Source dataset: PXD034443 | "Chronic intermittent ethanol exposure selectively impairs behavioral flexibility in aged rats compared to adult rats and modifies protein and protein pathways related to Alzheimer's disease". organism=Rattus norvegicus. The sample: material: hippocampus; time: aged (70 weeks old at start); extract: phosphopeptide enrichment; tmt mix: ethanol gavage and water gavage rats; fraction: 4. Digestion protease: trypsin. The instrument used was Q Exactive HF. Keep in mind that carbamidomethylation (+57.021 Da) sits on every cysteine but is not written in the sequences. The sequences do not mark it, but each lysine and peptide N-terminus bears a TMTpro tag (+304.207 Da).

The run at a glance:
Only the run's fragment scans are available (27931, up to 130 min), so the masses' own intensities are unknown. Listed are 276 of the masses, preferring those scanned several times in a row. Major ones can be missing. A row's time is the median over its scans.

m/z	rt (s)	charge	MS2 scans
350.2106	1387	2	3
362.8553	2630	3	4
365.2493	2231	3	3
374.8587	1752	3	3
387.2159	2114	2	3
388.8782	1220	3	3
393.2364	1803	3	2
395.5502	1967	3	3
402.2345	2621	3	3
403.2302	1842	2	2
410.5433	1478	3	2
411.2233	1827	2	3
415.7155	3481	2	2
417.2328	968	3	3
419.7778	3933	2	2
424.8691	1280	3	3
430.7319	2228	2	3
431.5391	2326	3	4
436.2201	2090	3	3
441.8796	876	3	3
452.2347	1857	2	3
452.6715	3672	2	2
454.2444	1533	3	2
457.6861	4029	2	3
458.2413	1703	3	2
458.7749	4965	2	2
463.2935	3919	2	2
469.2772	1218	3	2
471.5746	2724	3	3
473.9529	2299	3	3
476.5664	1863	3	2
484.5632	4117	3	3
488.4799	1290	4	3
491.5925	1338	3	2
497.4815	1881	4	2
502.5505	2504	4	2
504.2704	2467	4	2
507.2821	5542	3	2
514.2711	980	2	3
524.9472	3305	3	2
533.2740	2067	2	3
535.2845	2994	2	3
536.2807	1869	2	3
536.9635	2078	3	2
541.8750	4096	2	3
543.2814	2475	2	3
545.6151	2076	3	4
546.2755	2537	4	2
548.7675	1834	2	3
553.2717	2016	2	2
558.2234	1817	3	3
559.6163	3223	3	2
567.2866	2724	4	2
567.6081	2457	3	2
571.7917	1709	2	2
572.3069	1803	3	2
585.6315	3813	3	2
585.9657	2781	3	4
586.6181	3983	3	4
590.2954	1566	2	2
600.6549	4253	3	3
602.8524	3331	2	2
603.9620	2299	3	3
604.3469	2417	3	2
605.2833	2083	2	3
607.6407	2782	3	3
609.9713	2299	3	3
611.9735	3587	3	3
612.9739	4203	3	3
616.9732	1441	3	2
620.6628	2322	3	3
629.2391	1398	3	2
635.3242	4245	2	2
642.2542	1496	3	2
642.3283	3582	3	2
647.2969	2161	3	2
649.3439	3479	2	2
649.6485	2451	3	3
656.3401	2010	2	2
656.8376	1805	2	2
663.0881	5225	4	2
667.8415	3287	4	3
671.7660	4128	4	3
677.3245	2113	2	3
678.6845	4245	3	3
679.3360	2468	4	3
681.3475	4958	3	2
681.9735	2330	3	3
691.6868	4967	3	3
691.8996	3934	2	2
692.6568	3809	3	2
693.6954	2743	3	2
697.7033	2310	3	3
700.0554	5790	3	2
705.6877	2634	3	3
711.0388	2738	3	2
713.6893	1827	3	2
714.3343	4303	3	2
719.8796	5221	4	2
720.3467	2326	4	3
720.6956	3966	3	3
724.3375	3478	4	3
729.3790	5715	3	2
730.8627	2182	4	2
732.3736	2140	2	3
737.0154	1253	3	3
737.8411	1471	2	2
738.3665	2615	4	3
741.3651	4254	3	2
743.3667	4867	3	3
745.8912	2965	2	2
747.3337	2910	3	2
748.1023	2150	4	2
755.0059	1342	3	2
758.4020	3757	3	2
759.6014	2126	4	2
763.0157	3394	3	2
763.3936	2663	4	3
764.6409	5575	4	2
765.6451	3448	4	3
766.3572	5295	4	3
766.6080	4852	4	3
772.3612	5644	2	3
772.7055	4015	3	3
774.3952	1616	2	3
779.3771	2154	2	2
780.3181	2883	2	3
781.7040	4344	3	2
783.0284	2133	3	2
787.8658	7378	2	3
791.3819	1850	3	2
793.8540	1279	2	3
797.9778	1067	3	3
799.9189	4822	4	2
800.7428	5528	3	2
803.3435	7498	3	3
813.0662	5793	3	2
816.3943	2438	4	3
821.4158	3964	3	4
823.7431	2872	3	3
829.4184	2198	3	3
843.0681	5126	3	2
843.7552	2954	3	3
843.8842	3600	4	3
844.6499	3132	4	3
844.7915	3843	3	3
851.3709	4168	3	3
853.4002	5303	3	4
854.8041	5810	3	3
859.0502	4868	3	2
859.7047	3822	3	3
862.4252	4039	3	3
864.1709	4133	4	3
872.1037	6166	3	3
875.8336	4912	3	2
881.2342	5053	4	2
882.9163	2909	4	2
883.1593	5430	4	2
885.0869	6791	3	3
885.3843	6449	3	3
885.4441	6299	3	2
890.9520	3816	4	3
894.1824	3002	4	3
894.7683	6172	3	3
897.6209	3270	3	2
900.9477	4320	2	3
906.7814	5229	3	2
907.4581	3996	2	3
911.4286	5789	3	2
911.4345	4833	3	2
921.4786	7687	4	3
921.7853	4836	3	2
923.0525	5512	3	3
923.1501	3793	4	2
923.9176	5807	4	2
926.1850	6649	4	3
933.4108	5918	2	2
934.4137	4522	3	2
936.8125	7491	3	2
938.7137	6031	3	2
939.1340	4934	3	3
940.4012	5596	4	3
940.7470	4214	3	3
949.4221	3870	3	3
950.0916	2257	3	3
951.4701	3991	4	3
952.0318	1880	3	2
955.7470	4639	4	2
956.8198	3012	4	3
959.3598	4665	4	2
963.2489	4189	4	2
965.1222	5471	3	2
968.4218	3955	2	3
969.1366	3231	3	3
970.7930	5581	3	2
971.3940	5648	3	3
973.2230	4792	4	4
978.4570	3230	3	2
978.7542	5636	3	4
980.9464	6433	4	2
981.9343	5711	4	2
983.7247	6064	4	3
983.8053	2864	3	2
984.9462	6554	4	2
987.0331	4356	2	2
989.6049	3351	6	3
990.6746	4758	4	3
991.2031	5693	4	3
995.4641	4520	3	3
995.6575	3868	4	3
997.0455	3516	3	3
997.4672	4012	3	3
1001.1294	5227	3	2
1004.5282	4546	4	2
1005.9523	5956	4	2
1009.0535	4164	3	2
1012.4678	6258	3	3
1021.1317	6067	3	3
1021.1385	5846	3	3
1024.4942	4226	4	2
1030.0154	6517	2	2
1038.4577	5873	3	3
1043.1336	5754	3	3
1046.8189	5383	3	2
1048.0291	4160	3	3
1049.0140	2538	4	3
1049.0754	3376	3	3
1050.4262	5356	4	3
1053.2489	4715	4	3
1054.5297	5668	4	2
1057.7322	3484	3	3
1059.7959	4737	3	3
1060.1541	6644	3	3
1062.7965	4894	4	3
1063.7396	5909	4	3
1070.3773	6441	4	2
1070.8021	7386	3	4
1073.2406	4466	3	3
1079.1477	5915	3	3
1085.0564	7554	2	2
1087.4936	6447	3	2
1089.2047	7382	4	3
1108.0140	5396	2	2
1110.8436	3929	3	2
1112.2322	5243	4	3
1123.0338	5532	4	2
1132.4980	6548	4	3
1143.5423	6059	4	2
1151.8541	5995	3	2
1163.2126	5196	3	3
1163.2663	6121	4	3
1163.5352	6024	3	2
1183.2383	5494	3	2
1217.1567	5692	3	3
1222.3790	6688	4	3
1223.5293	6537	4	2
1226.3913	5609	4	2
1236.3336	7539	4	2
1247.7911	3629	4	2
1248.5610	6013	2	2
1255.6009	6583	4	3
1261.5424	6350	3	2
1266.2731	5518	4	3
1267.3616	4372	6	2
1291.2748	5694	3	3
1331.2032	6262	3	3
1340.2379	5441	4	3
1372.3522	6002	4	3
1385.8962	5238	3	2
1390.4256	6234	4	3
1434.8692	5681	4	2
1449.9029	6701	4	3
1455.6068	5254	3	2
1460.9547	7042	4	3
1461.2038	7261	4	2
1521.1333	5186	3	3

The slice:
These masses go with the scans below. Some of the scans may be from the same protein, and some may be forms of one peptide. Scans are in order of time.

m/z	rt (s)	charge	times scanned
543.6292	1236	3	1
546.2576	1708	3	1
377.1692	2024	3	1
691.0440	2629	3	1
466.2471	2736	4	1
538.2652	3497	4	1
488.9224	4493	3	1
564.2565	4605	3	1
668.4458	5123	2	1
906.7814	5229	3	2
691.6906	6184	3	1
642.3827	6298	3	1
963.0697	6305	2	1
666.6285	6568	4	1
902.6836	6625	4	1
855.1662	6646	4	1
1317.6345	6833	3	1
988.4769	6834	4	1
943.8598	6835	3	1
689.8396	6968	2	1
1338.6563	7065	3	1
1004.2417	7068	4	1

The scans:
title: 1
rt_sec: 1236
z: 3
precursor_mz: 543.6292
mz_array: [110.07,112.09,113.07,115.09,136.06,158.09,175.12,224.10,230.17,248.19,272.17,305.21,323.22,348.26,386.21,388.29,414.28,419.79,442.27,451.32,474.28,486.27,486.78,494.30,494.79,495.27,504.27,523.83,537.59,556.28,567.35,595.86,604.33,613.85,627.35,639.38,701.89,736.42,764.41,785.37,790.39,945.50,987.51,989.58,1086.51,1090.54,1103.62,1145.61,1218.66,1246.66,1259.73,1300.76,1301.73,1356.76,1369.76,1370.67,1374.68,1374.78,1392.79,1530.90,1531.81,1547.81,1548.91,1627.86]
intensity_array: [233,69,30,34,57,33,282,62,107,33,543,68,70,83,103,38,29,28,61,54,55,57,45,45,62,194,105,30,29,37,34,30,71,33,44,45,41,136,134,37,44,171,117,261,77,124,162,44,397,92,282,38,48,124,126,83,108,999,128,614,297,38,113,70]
Call: TKHASGS[Phospho]PR [99%]
Source protein: Cdk5 and Abl enzyme substrate 2 (Cables2, A0A8I6A922)
Peak labels: 110.07 -> immonium H, 112.09 -> immonium R-NH3, 158.09 -> y1-NH3, 175.12 -> y1, 272.17 -> y2, 305.21 -> intact tag, 419.79 -> b2 2+, 523.83 -> b4 2+, 556.28 -> y6-H3PO4, 567.35 -> b5 2+, 595.86 -> b6 2+, 1259.73 -> b7-H3PO4

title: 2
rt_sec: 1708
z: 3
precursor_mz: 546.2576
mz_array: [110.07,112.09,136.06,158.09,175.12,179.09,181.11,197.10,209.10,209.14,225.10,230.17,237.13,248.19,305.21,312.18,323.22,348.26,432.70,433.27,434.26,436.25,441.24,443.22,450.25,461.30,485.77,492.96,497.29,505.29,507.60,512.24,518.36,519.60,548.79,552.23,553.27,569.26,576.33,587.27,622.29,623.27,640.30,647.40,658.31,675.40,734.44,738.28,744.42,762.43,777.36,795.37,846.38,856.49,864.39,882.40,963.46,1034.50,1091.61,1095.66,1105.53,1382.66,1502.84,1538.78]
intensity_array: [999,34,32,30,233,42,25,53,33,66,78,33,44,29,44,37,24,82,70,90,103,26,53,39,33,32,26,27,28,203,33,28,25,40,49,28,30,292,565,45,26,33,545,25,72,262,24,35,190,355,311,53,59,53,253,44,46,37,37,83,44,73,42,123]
Call: EAAVSHAGS[Phospho]MHR [99%]
Source protein: Nck-associated protein 1 (Nckap1, P55161)
Peak labels: 110.07 -> immonium H, 112.09 -> immonium R-NH3, 158.09 -> y1-NH3, 175.12 -> y1, 181.11 -> int. HA-CO, 197.10 -> int. SH-CO, 209.10 -> int. HA, 225.10 -> int. SH, 305.21 -> intact tag, 312.18 -> y2, 432.70 -> y8-H3PO4 2+, 434.26 -> b1, 441.24 -> b6-H2O 2+, 443.22 -> y3, 450.25 -> b6 2+, 485.77 -> b7 2+, 505.29 -> b2, 512.24 -> y4-H3PO4, 548.79 -> b9-H3PO4 2+, 553.27 -> y11-H3PO4 2+, 569.26 -> y5-H3PO4, 576.33 -> b3, 640.30 -> y6-H3PO4, 647.40 -> a4, 675.40 -> b4, 734.44 -> a5, 738.28 -> y6, 744.42 -> b5-H2O, 762.43 -> b5, 777.36 -> y7-H3PO4, 864.39 -> y8-H3PO4, 963.46 -> y9-H3PO4, 1034.50 -> y10-H3PO4, 1105.53 -> y11-H3PO4

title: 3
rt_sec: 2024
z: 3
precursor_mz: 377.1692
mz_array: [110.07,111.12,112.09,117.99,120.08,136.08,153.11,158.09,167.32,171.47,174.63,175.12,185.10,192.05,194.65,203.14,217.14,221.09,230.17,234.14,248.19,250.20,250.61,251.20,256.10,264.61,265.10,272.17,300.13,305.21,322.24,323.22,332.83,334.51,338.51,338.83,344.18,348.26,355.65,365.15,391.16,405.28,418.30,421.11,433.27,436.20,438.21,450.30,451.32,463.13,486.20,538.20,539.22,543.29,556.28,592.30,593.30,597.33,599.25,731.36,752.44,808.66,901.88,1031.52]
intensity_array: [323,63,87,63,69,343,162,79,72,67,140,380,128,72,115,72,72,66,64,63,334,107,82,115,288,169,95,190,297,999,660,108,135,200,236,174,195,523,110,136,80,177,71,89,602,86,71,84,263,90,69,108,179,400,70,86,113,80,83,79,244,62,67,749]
Call: unassigned

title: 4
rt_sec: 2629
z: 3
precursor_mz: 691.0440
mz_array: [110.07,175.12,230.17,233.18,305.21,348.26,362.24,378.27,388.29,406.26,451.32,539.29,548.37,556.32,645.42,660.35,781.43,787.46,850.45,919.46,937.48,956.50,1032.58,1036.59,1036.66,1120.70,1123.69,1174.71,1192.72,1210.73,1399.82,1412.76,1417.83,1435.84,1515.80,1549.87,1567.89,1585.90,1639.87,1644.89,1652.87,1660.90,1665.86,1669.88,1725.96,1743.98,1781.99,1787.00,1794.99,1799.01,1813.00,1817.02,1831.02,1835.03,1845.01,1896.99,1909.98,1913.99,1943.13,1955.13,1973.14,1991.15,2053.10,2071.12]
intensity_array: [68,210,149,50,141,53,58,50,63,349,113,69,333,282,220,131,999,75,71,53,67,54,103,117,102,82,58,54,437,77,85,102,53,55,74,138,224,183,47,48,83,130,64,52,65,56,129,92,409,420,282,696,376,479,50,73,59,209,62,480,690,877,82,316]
Call: TPTKSS[Phospho]PQPAAAAR [98%]
Source protein: RIKEN cDNA B630019K06 gene (Fbxl17l1, A0ABK0LW38)
Peak labels: 175.12 -> y1, 305.21 -> intact tag, 378.27 -> a1, 406.26 -> b1, 539.29 -> y6-NH3, 556.32 -> y6, 781.43 -> y8, 850.45 -> y9-H3PO4, 937.48 -> y10-H3PO4, 1036.66 -> b4, 1123.69 -> b5, 1192.72 -> b6-H3PO4, 1417.83 -> b8-H3PO4, 1515.80 -> b8, 1567.89 -> y13-H3PO4, 1665.86 -> y13, 2071.12 -> precursor

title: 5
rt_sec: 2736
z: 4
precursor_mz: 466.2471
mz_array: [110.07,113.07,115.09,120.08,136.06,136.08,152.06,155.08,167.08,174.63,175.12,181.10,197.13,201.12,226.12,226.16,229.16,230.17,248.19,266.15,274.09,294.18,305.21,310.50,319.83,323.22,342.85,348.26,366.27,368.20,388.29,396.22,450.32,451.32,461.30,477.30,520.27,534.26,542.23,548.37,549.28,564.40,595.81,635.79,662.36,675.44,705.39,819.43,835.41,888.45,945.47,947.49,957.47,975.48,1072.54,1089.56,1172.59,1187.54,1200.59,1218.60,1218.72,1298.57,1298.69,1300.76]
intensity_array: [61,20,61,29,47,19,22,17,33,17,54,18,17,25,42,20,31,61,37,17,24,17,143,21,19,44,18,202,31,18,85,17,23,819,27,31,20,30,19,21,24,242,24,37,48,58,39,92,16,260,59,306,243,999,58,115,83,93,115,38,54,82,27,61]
Call: EDRNSS[Phospho]PQIK [60%]; alternatively EDRNS[Phospho]SPQIK [35%]
Localization is not certain.
Source protein: Transient receptor potential cation channel subfamily V member 2 (Trpv2, Q9WUD2)
Peak labels (best match): 226.12 -> int. PQ, 226.16 -> y1 2+, 305.21 -> intact tag, 451.32 -> y1, 549.28 -> b2, 564.40 -> y2, 675.44 -> y3-NH3, 705.39 -> b3, 819.43 -> b4, 888.45 -> b5-H2O, 975.48 -> b6-H3PO4, 1072.54 -> b7-H3PO4, 1200.59 -> b8-H3PO4, 1298.57 -> b8

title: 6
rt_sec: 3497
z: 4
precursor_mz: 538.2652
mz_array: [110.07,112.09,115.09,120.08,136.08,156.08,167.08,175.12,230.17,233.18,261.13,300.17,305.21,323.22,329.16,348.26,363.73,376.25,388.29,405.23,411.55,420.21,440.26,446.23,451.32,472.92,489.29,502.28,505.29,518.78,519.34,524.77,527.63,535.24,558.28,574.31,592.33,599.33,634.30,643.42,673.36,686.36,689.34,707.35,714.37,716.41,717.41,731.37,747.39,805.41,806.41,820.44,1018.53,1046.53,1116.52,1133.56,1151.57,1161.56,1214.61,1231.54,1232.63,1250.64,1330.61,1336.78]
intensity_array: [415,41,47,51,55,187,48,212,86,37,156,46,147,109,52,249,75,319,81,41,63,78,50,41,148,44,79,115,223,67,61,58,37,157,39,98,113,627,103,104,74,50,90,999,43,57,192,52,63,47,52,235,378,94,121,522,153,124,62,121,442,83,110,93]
Call: none found

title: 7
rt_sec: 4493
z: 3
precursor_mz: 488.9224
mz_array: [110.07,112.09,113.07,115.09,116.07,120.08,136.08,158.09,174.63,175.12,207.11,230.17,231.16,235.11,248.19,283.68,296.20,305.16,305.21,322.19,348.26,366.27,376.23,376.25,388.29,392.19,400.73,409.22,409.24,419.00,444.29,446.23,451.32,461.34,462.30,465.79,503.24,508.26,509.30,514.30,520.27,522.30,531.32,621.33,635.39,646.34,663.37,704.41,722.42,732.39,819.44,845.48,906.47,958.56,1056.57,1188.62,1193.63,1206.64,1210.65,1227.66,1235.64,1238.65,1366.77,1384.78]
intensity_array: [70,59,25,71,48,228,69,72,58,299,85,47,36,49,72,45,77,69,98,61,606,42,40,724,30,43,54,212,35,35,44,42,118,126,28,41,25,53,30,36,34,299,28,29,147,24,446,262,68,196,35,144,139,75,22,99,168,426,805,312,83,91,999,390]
Call: RSDS[Phospho]LLSFR [99%]
Source protein: Cdc42 effector protein 1 (Cdc42ep1, A1A5P0)
Peak labels: 112.09 -> immonium R-NH3, 120.08 -> immonium F, 158.09 -> y1-NH3, 175.12 -> y1, 231.16 -> b1 2+, 305.16 -> y2-NH3, 305.21 -> intact tag, 322.19 -> y2, 392.19 -> y3-NH3, 409.22 -> y3, 522.30 -> y4, 531.32 -> b2-NH3, 635.39 -> y5, 646.34 -> b3-NH3, 663.37 -> b3, 704.41 -> y6-H3PO4, 732.39 -> b4-H3PO4, 819.44 -> y7-H3PO4, 845.48 -> b5-H3PO4, 906.47 -> y8-H3PO4, 958.56 -> b6-H3PO4

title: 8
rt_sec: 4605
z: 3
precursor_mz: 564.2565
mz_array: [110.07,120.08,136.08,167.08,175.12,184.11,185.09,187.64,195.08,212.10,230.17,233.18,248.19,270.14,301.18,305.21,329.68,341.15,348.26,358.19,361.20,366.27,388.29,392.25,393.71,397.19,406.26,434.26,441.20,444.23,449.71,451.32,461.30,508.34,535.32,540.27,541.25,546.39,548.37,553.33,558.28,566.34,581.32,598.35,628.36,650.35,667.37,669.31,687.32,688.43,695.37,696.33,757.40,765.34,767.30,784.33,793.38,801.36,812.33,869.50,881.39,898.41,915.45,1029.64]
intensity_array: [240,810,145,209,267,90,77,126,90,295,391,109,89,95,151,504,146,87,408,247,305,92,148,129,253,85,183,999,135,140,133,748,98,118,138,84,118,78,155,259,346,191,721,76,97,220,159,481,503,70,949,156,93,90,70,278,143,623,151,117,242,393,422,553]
Call: EFNPNEQS[Phospho]WR [99%]
Source protein: DnaJ (Hsp40) homolog, subfamily A, member 4 (Dnaja4, Q4QR73)
Peak labels: 120.08 -> immonium F, 175.12 -> y1, 184.11 -> int. NP-CO, 212.10 -> int. NP, 305.21 -> intact tag, 341.15 -> int. PNE, 361.20 -> y2, 406.26 -> a1, 434.26 -> b1, 449.71 -> y7-H3PO4 2+, 553.33 -> a2, 558.28 -> y4-H3PO4, 581.32 -> b2, 667.37 -> a3, 687.32 -> y5-H3PO4, 695.37 -> b3, 801.36 -> y6-H3PO4, 898.41 -> y7-H3PO4

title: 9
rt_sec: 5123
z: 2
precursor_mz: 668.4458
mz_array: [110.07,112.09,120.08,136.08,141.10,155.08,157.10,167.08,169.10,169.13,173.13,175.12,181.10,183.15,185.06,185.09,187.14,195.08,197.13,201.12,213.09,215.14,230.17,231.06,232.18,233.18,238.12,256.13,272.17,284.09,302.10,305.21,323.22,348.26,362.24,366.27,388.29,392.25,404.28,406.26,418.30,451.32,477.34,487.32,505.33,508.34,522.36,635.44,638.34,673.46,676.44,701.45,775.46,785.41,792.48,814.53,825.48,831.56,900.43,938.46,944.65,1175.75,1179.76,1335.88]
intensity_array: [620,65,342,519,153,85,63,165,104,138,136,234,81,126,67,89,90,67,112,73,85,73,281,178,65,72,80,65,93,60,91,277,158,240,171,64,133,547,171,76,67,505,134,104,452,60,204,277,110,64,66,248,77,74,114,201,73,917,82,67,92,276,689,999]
Call: SIPVLAK [98%]
Source protein: Ubiquitin-conjugating enzyme E2 variant 2 (Ube2v2, Q7M767)
Peak labels: 305.21 -> intact tag, 392.25 -> b1, 451.32 -> y1, 477.34 -> a2, 487.32 -> b2-H2O, 505.33 -> b2, 522.36 -> y2, 635.44 -> y3, 673.46 -> a4, 701.45 -> b4, 814.53 -> b5, 831.56 -> y5, 944.65 -> y6, 1335.88 -> precursor

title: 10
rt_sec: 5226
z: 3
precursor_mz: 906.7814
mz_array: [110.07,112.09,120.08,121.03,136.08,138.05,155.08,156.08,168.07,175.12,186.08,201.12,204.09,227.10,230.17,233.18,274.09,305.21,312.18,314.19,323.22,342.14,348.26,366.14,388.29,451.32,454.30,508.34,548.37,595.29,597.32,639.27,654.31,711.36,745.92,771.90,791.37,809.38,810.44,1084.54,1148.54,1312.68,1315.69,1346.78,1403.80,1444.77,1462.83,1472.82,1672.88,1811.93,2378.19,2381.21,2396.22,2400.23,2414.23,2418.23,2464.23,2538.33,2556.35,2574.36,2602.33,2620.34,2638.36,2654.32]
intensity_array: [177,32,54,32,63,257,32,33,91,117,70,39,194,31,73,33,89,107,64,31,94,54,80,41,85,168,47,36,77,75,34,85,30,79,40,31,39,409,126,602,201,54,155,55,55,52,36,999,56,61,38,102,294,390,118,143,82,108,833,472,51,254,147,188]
Call: YENVPLIGRGS[Phospho]PPPTYSPSM[Oxidation]R [45%]; alternatively YENVPLIGRGSPPPTYS[Phospho]PSM[Oxidation]R [25%]; alternatively YENVPLIGRGSPPPTYSPS[Phospho]M[Oxidation]R [10%]
Localization is not certain.
Source protein: Protein tweety homolog (Ttyh2, D4A4P8)
Peak labels (best match): 112.09 -> immonium R-NH3, 136.08 -> immonium Y, 175.12 -> y1, 305.21 -> intact tag, 597.32 -> b2, 711.36 -> b3, 810.44 -> b4, 1084.54 -> y10-CH4SO, 1148.54 -> y10, 1346.78 -> b9, 1403.80 -> b10, 1472.82 -> b11-H3PO4

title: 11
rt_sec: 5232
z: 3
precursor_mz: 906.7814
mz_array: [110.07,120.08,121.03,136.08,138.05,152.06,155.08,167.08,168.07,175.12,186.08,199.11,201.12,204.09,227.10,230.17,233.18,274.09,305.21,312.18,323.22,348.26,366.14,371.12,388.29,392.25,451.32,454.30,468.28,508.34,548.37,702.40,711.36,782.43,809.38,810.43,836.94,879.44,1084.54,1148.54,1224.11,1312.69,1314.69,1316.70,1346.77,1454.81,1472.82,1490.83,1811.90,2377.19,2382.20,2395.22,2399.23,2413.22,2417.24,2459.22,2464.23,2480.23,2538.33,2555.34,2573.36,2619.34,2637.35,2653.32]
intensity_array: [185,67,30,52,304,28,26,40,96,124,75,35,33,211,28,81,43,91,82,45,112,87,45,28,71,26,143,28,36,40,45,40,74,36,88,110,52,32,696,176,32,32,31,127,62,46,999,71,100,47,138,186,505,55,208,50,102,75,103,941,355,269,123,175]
Call: YENVPLIGRGS[Phospho]PPPTYSPSM[Oxidation]R [35%]; alternatively YENVPLIGRGSPPPTYS[Phospho]PSM[Oxidation]R [35%]; alternatively YENVPLIGRGSPPPTYSPS[Phospho]M[Oxidation]R [10%]
Localization is not certain.
Source protein: Protein tweety homolog (Ttyh2, D4A4P8)
Peak labels (best match): 136.08 -> immonium Y, 175.12 -> y1, 305.21 -> intact tag, 468.28 -> b1, 702.40 -> b10 2+, 711.36 -> b3, 782.43 -> a4, 810.43 -> b4, 1084.54 -> y10-CH4SO, 1148.54 -> y10, 1346.77 -> b9, 1472.82 -> b11-H3PO4, 2480.23 -> b20-CH4SO

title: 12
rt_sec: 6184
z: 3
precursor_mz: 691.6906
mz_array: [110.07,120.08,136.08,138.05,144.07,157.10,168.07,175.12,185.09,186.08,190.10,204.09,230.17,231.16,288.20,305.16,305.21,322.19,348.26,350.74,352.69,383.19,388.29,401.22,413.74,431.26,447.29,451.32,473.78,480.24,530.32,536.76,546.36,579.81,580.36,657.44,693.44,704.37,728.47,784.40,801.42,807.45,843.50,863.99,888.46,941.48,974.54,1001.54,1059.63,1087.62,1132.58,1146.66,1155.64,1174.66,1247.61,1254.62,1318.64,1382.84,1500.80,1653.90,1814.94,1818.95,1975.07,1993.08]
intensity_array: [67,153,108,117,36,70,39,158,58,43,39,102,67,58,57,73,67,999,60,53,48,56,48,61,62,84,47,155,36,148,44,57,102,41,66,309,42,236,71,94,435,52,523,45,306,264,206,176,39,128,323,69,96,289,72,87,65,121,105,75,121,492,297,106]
Call: RLT[Phospho]ADMISPPLGDFR [99%]
Source protein: Cdc42 effector protein 1 (Cdc42ep1, A1A5P0)
Peak labels: 120.08 -> immonium F, 157.10 -> int. SP-CO, 175.12 -> y1, 185.09 -> int. SP, 231.16 -> b1 2+, 305.16 -> y2-NH3, 305.21 -> intact tag, 322.19 -> y2, 352.69 -> y6 2+, 383.19 -> int. PLGD, 401.22 -> y7 2+, 480.24 -> int. PPLGD, 536.76 -> b6 2+, 657.44 -> b3-H3PO4, 704.37 -> y6, 728.47 -> b4-H3PO4, 784.40 -> y7-NH3, 801.42 -> y7, 843.50 -> b5-H3PO4, 888.46 -> y8, 941.48 -> b5, 974.54 -> b6-H3PO4, 1001.54 -> y9, 1087.62 -> b7-H3PO4, 1132.58 -> y10, 1174.66 -> b8-H3PO4, 1247.61 -> y11, 1254.62 -> b8-H2O, 1318.64 -> y12, 1653.90 -> b13-H3PO4

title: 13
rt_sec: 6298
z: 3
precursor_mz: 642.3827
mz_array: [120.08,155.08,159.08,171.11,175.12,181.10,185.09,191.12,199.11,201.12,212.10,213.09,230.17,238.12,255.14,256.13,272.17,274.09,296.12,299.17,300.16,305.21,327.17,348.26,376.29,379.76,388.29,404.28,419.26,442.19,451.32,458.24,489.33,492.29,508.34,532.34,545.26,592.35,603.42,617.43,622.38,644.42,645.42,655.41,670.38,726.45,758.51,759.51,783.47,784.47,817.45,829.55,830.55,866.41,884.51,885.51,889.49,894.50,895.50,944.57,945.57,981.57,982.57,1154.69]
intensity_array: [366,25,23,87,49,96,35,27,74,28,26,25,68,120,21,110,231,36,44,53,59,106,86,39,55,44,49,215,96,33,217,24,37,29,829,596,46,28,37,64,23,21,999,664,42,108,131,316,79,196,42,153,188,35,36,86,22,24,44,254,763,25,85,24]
Call: VQLLADPTGAFGK [99%]
Source protein: Peroxiredoxin-5, mitochondrial (Prdx5, Q9R063)
Peak labels: 120.08 -> immonium F, 159.08 -> int. TG, 171.11 -> int. PT-CO, 181.10 -> int. PT-H2O, 185.09 -> int. DP-CO, 199.11 -> int. PT, 213.09 -> int. DP, 238.12 -> int. PTG-H2O, 256.13 -> int. PTG, 300.16 -> int. LAD, 305.21 -> intact tag, 327.17 -> int. PTGA, 376.29 -> a1, 404.28 -> b1, 451.32 -> y1, 508.34 -> y2, 532.34 -> b2, 617.43 -> a3, 645.42 -> b3, 655.41 -> y3, 726.45 -> y4, 758.51 -> b4, 783.47 -> y5, 829.55 -> b5, 884.51 -> y6, 944.57 -> b6, 981.57 -> y7

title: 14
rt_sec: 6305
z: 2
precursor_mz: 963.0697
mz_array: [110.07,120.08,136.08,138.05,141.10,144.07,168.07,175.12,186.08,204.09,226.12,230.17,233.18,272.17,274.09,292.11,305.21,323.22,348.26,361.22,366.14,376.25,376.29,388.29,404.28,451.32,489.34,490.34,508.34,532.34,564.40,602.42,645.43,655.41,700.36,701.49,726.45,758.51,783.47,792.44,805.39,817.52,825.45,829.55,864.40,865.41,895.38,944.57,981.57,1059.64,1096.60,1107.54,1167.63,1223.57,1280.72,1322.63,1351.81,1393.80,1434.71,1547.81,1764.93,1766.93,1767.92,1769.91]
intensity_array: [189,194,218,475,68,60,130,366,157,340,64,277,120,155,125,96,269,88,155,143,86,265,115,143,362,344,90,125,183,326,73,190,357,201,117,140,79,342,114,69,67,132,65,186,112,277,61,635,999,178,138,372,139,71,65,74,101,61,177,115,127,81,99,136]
Same neutral mass as scan 13, at another charge and at about the same time. Shared peaks include scan 13's b5, b6, y1, y2, y3, y4, y5 and y7.
Call: VQLLADPTGAFGK [99%]
Source protein: Peroxiredoxin-5, mitochondrial (Prdx5, Q9R063)
Peak labels: 120.08 -> immonium F, 305.21 -> intact tag, 376.29 -> a1, 404.28 -> b1, 451.32 -> y1, 508.34 -> y2, 532.34 -> b2, 645.43 -> b3, 655.41 -> y3, 726.45 -> y4, 758.51 -> b4, 783.47 -> y5, 829.55 -> b5, 944.57 -> b6, 981.57 -> y7, 1096.60 -> y8, 1167.63 -> y9, 1280.72 -> y10, 1393.80 -> y11

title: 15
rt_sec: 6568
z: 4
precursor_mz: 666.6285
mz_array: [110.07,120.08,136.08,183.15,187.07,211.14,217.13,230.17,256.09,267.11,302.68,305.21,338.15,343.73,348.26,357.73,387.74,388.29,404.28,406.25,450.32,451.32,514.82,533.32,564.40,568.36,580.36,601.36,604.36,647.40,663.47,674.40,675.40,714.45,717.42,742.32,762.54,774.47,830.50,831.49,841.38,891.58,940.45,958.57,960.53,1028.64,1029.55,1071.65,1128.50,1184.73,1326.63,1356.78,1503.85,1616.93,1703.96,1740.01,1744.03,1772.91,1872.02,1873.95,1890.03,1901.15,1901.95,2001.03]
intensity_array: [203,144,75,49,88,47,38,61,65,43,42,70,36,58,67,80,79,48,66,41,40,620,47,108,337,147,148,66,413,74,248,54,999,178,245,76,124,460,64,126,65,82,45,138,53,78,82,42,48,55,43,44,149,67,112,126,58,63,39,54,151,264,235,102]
Call: VEAAVGESLFQEAHEVVLK [99%]
Source protein: glutathione transferase (Gstt3, A0A8I6GKZ0)
Peak labels: 110.07 -> immonium H, 120.08 -> immonium F, 187.07 -> int. GE, 267.11 -> int. HE, 305.21 -> intact tag, 338.15 -> int. EAH, 404.28 -> b1, 451.32 -> y1, 514.82 -> y6 2+, 533.32 -> b2, 564.40 -> y2, 604.36 -> b3, 647.40 -> a4, 663.47 -> y3, 675.40 -> b4, 762.54 -> y4, 774.47 -> b5, 831.49 -> b6, 891.58 -> y5, 960.53 -> b7, 1028.64 -> y6, 1029.55 -> b8-H2O, 1356.78 -> y9, 1503.85 -> y10, 1616.93 -> y11, 1703.96 -> y12, 1772.91 -> b14, 1872.02 -> y14-H2O, 1873.95 -> a15, 1890.03 -> y14, 1901.95 -> b15, 2001.03 -> b16

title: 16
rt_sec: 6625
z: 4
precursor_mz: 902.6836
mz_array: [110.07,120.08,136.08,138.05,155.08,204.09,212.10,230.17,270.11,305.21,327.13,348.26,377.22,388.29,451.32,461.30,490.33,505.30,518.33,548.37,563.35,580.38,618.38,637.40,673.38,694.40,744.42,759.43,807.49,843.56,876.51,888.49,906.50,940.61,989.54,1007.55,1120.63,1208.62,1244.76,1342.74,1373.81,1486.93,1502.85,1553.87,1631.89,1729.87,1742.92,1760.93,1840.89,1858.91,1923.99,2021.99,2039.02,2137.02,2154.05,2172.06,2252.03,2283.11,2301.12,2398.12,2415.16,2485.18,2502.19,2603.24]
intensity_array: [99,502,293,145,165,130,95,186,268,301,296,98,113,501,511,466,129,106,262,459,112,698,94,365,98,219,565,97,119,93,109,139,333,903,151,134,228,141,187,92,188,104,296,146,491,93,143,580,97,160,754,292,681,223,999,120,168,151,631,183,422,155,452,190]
Call: not identified

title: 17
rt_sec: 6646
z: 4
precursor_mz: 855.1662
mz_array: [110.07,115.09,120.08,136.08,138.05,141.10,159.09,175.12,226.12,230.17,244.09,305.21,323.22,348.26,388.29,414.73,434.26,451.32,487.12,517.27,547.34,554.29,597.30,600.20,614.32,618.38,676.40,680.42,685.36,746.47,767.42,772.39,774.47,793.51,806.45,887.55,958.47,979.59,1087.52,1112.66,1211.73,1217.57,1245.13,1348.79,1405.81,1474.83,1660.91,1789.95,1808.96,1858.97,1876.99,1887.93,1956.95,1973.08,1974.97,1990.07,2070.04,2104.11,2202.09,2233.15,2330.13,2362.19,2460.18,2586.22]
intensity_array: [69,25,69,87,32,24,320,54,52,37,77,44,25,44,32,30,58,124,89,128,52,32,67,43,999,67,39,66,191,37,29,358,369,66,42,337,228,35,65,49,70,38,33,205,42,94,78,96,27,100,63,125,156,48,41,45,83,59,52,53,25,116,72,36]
Call: ELAGVLPQVHGS[Phospho]WESLNEEWSAPPASSR [95%]; alternatively ELAGVLPQVHGSWES[Phospho]LNEEWSAPPASSR [5%]
Localization is not certain.
Source protein: Cdc42 effector protein 1 (Cdc42ep1, A1A5P0)
Peak labels (best match): 110.07 -> immonium H, 159.09 -> immonium W, 175.12 -> y1, 226.12 -> int. PQ, 244.09 -> int. NE, 305.21 -> intact tag, 434.26 -> b1, 517.27 -> y5, 547.34 -> b2, 597.30 -> y6-NH3, 614.32 -> y6, 618.38 -> b3, 685.36 -> y7, 746.47 -> a5, 772.39 -> y8, 774.47 -> b5, 887.55 -> b6, 958.47 -> y9, 1087.52 -> y10, 1112.66 -> b8, 1211.73 -> b9, 1348.79 -> b10, 1405.81 -> b11, 1474.83 -> b12-H3PO4, 1660.91 -> b13-H3PO4, 1789.95 -> b14-H3PO4, 1876.99 -> b15-H3PO4, 1887.93 -> b14, 1956.95 -> b15-H2O, 1974.97 -> b15, 1990.07 -> b16-H3PO4, 2070.04 -> b16-H2O, 2104.11 -> b17-H3PO4, 2202.09 -> b17, 2233.15 -> b18-H3PO4, 2362.19 -> b19-H3PO4, 2460.18 -> b19

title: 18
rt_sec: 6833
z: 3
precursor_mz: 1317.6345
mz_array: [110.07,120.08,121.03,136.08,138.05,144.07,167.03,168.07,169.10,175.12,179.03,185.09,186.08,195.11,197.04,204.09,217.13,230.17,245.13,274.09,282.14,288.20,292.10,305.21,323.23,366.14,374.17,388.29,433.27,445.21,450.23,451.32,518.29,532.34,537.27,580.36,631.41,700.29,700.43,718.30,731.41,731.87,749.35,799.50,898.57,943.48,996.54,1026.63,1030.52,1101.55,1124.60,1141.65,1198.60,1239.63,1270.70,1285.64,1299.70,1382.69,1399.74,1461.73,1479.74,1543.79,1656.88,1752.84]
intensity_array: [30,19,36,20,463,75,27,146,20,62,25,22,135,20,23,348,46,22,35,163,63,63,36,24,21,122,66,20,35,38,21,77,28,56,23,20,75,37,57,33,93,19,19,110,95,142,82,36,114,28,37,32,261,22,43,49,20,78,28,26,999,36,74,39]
Call: QVVS[Phospho]VVQDEESGLPFEAGSEPPSPASPDNVTELR [99%]
Source protein: Protein Niban 2 (Niban2, B4F7E8)
Peak labels: 120.08 -> immonium F, 169.10 -> int. PA, 175.12 -> y1, 185.09 -> int. PS, 195.11 -> int. PP, 217.13 -> int. PF-CO, 245.13 -> int. PF, 282.14 -> int. PPS, 288.20 -> y2, 305.21 -> intact tag, 374.17 -> int. PFE, 433.27 -> b1, 445.21 -> int. PFEA, 450.23 -> int. PPSPA, 518.29 -> y4, 532.34 -> b2, 537.27 -> int. PPSPAS, 631.41 -> b3, 700.43 -> b4-H3PO4, 731.41 -> y6, 731.87 -> y14-NH3 2+, 799.50 -> b5-H3PO4, 898.57 -> b6-H3PO4, 943.48 -> y8, 996.54 -> b6, 1026.63 -> b7-H3PO4, 1030.52 -> y9, 1101.55 -> y10, 1124.60 -> b7, 1141.65 -> b8-H3PO4, 1198.60 -> y11, 1239.63 -> b8, 1270.70 -> b9-H3PO4, 1285.64 -> y12, 1382.69 -> y13, 1399.74 -> b10-H3PO4, 1461.73 -> y14-H2O, 1479.74 -> y14, 1543.79 -> b12-H3PO4, 1656.88 -> b13-H3PO4, 1752.84 -> y17

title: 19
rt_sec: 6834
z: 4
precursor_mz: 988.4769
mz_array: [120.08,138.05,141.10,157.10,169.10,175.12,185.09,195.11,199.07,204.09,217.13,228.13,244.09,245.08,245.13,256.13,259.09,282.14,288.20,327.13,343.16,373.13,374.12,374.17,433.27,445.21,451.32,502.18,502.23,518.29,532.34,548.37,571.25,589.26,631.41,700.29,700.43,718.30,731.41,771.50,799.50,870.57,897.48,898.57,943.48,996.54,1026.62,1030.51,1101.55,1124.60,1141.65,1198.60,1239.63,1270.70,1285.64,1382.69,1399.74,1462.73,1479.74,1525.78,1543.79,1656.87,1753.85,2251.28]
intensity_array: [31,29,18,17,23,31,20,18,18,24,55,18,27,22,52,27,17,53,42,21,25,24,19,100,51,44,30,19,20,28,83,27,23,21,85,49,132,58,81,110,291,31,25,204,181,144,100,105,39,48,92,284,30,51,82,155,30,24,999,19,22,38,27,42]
The same neutral mass as scan 18, at another charge and at about the same time. The peaks in common include that scan's y6, y8, y9, y10, y11, y12, y13 and y14.
Call: QVVS[Phospho]VVQDEESGLPFEAGSEPPSPASPDNVTELR [99%]
Source protein: Protein Niban 2 (Niban2, B4F7E8)
Peak labels: 120.08 -> immonium F, 141.10 -> int. PA-CO, 157.10 -> int. PS-CO, 169.10 -> int. PA, 175.12 -> y1, 185.09 -> int. PS, 195.11 -> int. PP, 217.13 -> int. PF-CO, 228.13 -> int. VQ, 244.09 -> int. QD, 245.08 -> int. DE, 245.13 -> int. PF, 256.13 -> int. SPA, 259.09 -> int. EE, 282.14 -> int. PPS, 288.20 -> y2, 327.13 -> int. PDN, 343.16 -> int. VQD, 373.13 -> int. QDE, 374.12 -> int. DEE, 374.17 -> int. PFE, 433.27 -> b1, 445.21 -> int. PFEA, 502.18 -> int. QDEE, 502.23 -> int. PFEAG, 518.29 -> y4, 532.34 -> b2, 589.26 -> int. PFEAGS, 631.41 -> b3, 700.43 -> b4-H3PO4, 731.41 -> y6, 799.50 -> b5-H3PO4, 897.48 -> b5, 898.57 -> b6-H3PO4, 943.48 -> y8, 996.54 -> b6, 1026.62 -> b7-H3PO4, 1030.51 -> y9, 1101.55 -> y10, 1124.60 -> b7, 1141.65 -> b8-H3PO4, 1198.60 -> y11, 1239.63 -> b8, 1270.70 -> b9-H3PO4, 1285.64 -> y12, 1382.69 -> y13, 1399.74 -> b10-H3PO4, 1462.73 -> y14-NH3, 1479.74 -> y14, 1543.79 -> b12-H3PO4, 1656.87 -> b13-H3PO4

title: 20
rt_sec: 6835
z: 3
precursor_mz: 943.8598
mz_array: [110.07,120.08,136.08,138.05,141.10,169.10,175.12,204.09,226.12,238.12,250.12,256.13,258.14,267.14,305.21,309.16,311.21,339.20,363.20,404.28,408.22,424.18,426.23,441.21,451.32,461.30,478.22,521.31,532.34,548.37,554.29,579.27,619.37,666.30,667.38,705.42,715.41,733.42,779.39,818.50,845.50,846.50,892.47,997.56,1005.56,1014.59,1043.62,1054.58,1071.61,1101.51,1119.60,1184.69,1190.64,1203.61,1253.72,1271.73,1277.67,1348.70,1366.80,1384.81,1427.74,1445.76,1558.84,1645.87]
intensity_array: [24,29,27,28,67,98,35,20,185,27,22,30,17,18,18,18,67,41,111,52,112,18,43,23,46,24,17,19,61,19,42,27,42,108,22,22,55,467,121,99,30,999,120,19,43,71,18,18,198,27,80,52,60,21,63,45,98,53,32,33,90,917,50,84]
Call: VGASNLPAGISLPASANLLLSTDSTR [99%]
Source protein: Amino acid transporter heavy chain SLC3A2 (Slc3a2, Q794F9)
Peak labels: 141.10 -> int. PA-CO, 169.10 -> int. PA, 175.12 -> y1, 226.12 -> int. PAG, 238.12 -> int. PAS-H2O, 256.13 -> int. PAS, 258.14 -> int. GIS, 305.21 -> intact tag, 339.20 -> int. LPAG, 363.20 -> y3, 404.28 -> b1, 426.23 -> int. PAGIS, 441.21 -> int. PASAN, 461.30 -> b2, 478.22 -> y4, 532.34 -> b3, 554.29 -> int. PASANL, 579.27 -> y5, 619.37 -> b4, 666.30 -> y6, 705.42 -> a5, 715.41 -> b5-H2O, 733.42 -> b5, 779.39 -> y7, 818.50 -> a6, 846.50 -> b6, 892.47 -> y8, 997.56 -> b8-NH3, 1005.56 -> y9, 1014.59 -> b8, 1043.62 -> a9, 1054.58 -> b9-NH3, 1071.61 -> b9, 1119.60 -> y10, 1184.69 -> b10, 1190.64 -> y11, 1253.72 -> b11-H2O, 1271.73 -> b11, 1277.67 -> y12, 1348.70 -> y13, 1366.80 -> b12-H2O, 1384.81 -> b12, 1427.74 -> y14-H2O, 1445.76 -> y14, 1558.84 -> y15, 1645.87 -> y16

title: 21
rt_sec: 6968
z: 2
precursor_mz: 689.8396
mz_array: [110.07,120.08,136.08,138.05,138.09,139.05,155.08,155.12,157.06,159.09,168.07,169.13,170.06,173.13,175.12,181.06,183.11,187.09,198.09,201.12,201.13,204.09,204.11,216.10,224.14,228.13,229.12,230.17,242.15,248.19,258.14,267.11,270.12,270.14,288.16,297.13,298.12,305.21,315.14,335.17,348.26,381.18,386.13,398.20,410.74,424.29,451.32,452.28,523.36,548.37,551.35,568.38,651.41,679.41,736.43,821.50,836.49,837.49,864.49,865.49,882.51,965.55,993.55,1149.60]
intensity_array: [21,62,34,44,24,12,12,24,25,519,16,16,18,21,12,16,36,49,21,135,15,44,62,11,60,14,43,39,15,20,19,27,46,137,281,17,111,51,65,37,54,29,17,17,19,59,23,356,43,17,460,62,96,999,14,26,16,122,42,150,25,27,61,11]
Call: FVQWQSS[Phospho]I [70%]; alternatively FVQWQS[Phospho]SI [30%]
Localization is not certain.
Source protein: Protein tweety homolog 1 (Ttyh1, P0C5X8)
Peak labels (best match): 120.08 -> immonium F, 159.09 -> immonium W, 198.09 -> int. QS-H2O, 201.12 -> y2-H3PO4, 216.10 -> int. QS, 228.13 -> int. VQ, 288.16 -> y3-H3PO4, 305.21 -> intact tag, 315.14 -> int. QW, 386.13 -> y3, 424.29 -> a1, 452.28 -> b1, 523.36 -> a2, 551.35 -> b2, 651.41 -> a3, 679.41 -> b3, 837.49 -> a4, 865.49 -> b4, 965.55 -> a5, 993.55 -> b5, 1149.60 -> b7-H3PO4

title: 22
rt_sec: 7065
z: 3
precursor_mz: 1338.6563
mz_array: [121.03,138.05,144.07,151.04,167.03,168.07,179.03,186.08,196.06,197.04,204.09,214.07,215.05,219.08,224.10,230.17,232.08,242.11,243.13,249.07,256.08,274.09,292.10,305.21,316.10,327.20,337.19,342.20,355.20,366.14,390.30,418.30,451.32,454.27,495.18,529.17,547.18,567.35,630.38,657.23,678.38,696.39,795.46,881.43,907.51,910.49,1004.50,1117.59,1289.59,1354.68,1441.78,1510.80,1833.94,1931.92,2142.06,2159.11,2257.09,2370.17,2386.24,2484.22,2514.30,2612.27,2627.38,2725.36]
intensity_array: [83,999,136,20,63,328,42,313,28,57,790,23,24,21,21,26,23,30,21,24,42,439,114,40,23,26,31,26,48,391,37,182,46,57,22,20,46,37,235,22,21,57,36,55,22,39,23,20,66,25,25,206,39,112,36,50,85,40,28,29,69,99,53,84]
Call: LPDPCGLLRDS[Phospho]PPEPLDINQLPGSIVLEVDMDD [90%]
Source protein: RIKEN cDNA B630019K06 gene (Fbxl17l1, A0ABK0LW38)
Peak labels: 224.10 -> int. PGS-H2O, 242.11 -> int. PGS, 249.07 -> y2, 305.21 -> intact tag, 342.20 -> int. LDI, 355.20 -> int. LPGS, 390.30 -> a1, 418.30 -> b1, 454.27 -> int. PGSIV, 567.35 -> int. PGSIVL, 630.38 -> b3, 1289.59 -> y12, 1354.68 -> b21-NH3 2+, 1441.78 -> b10, 1510.80 -> b11-H3PO4, 1833.94 -> b14-H3PO4, 1931.92 -> b14, 2142.06 -> b16, 2159.11 -> b17-H3PO4, 2257.09 -> b17, 2370.17 -> b18, 2386.24 -> b19-H3PO4, 2484.22 -> b19, 2514.30 -> b20-H3PO4, 2612.27 -> b20, 2627.38 -> b21-H3PO4, 2725.36 -> b21

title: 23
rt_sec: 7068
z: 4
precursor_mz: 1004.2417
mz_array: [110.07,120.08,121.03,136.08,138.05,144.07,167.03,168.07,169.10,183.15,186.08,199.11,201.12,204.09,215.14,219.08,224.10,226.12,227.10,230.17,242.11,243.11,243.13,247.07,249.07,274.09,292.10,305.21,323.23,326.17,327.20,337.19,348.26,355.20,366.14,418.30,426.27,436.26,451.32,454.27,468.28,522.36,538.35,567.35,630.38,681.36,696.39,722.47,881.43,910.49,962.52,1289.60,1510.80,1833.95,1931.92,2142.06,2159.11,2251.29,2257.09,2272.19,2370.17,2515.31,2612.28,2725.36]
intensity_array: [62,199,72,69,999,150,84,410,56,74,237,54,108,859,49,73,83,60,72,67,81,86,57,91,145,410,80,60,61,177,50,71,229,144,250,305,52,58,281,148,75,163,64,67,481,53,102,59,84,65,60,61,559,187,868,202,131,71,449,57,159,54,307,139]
The same neutral mass as scan 22, in a different charge state and at about the same time. Recurring here: that scan's b14, b16, b17, b18, b20, b21, y2 and y12.
Call: LPDPCGLLRDS[Phospho]PPEPLDINQLPGSIVLEVDMDD [90%]
Source protein: RIKEN cDNA B630019K06 gene (Fbxl17l1, A0ABK0LW38)
Peak labels: 224.10 -> int. PGS-H2O, 242.11 -> int. PGS, 249.07 -> y2, 305.21 -> intact tag, 326.17 -> int. PLD, 355.20 -> int. LPGS, 418.30 -> b1, 454.27 -> int. PGSIV, 567.35 -> int. PGSIVL, 630.38 -> b3, 681.36 -> int. PLDINQ, 1289.60 -> y12, 1510.80 -> b11-H3PO4, 1833.95 -> b14-H3PO4, 1931.92 -> b14, 2142.06 -> b16, 2159.11 -> b17-H3PO4, 2257.09 -> b17, 2272.19 -> b18-H3PO4, 2370.17 -> b18, 2612.28 -> b20, 2725.36 -> b21

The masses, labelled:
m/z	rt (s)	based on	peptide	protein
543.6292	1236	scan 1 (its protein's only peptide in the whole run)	TKHASGS[Phospho]PR	Cables2 (rests on one peptide)
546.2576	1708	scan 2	EAAVSHAGS[Phospho]MHR	Nckap1
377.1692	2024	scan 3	unlabelled	-
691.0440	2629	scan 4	TPTKSS[Phospho]PQPAAAAR	Fbxl17l1
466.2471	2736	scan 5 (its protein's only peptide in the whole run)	EDRNSS[Phospho]PQIK (site uncertain)	Trpv2 (rests on one peptide)
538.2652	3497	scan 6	unlabelled	-
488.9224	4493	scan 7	RSDS[Phospho]LLSFR	Cdc42ep1
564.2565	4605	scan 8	EFNPNEQS[Phospho]WR	Dnaja4
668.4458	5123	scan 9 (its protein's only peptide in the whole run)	SIPVLAK	Ube2v2 (rests on one peptide)
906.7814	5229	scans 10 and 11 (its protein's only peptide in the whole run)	YENVPLIGRGS[Phospho]PPPTYSPSM[Oxidation]R (site uncertain)	Ttyh2 (rests on one peptide)
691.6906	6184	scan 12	RLT[Phospho]ADMISPPLGDFR	Cdc42ep1
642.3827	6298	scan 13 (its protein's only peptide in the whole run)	VQLLADPTGAFGK	Prdx5 (rests on one peptide)
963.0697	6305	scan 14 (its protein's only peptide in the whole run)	VQLLADPTGAFGK	Prdx5 (rests on one peptide)
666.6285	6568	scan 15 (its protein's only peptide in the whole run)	VEAAVGESLFQEAHEVVLK	Gstt3 (rests on one peptide)
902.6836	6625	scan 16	unlabelled	-
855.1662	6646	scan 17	ELAGVLPQVHGS[Phospho]WESLNEEWSAPPASSR (site uncertain)	Cdc42ep1
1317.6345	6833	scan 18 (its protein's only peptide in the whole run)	QVVS[Phospho]VVQDEESGLPFEAGSEPPSPASPDNVTELR	Niban2 (rests on one peptide)
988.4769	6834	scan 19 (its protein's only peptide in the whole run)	QVVS[Phospho]VVQDEESGLPFEAGSEPPSPASPDNVTELR	Niban2 (rests on one peptide)
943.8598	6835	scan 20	VGASNLPAGISLPASANLLLSTDSTR	Slc3a2
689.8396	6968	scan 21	FVQWQSS[Phospho]I (site uncertain)	Ttyh1
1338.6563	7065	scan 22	LPDPCGLLRDS[Phospho]PPEPLDINQLPGSIVLEVDMDD	Fbxl17l1
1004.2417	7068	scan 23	LPDPCGLLRDS[Phospho]PPEPLDINQLPGSIVLEVDMDD	Fbxl17l1

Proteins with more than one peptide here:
- Scans 4, 22 and 23: 2 peptides of RIKEN cDNA B630019K06 gene (Fbxl17l1, A0ABK0LW38). These scans cover residues 37-50 and 300-332 of its 332 residues.
- Scans 7, 12 and 17: 3 peptides of Cdc42 effector protein 1 (Cdc42ep1, A1A5P0). These scans cover residues 32-46, 206-214 and 336-363 of its 388 residues.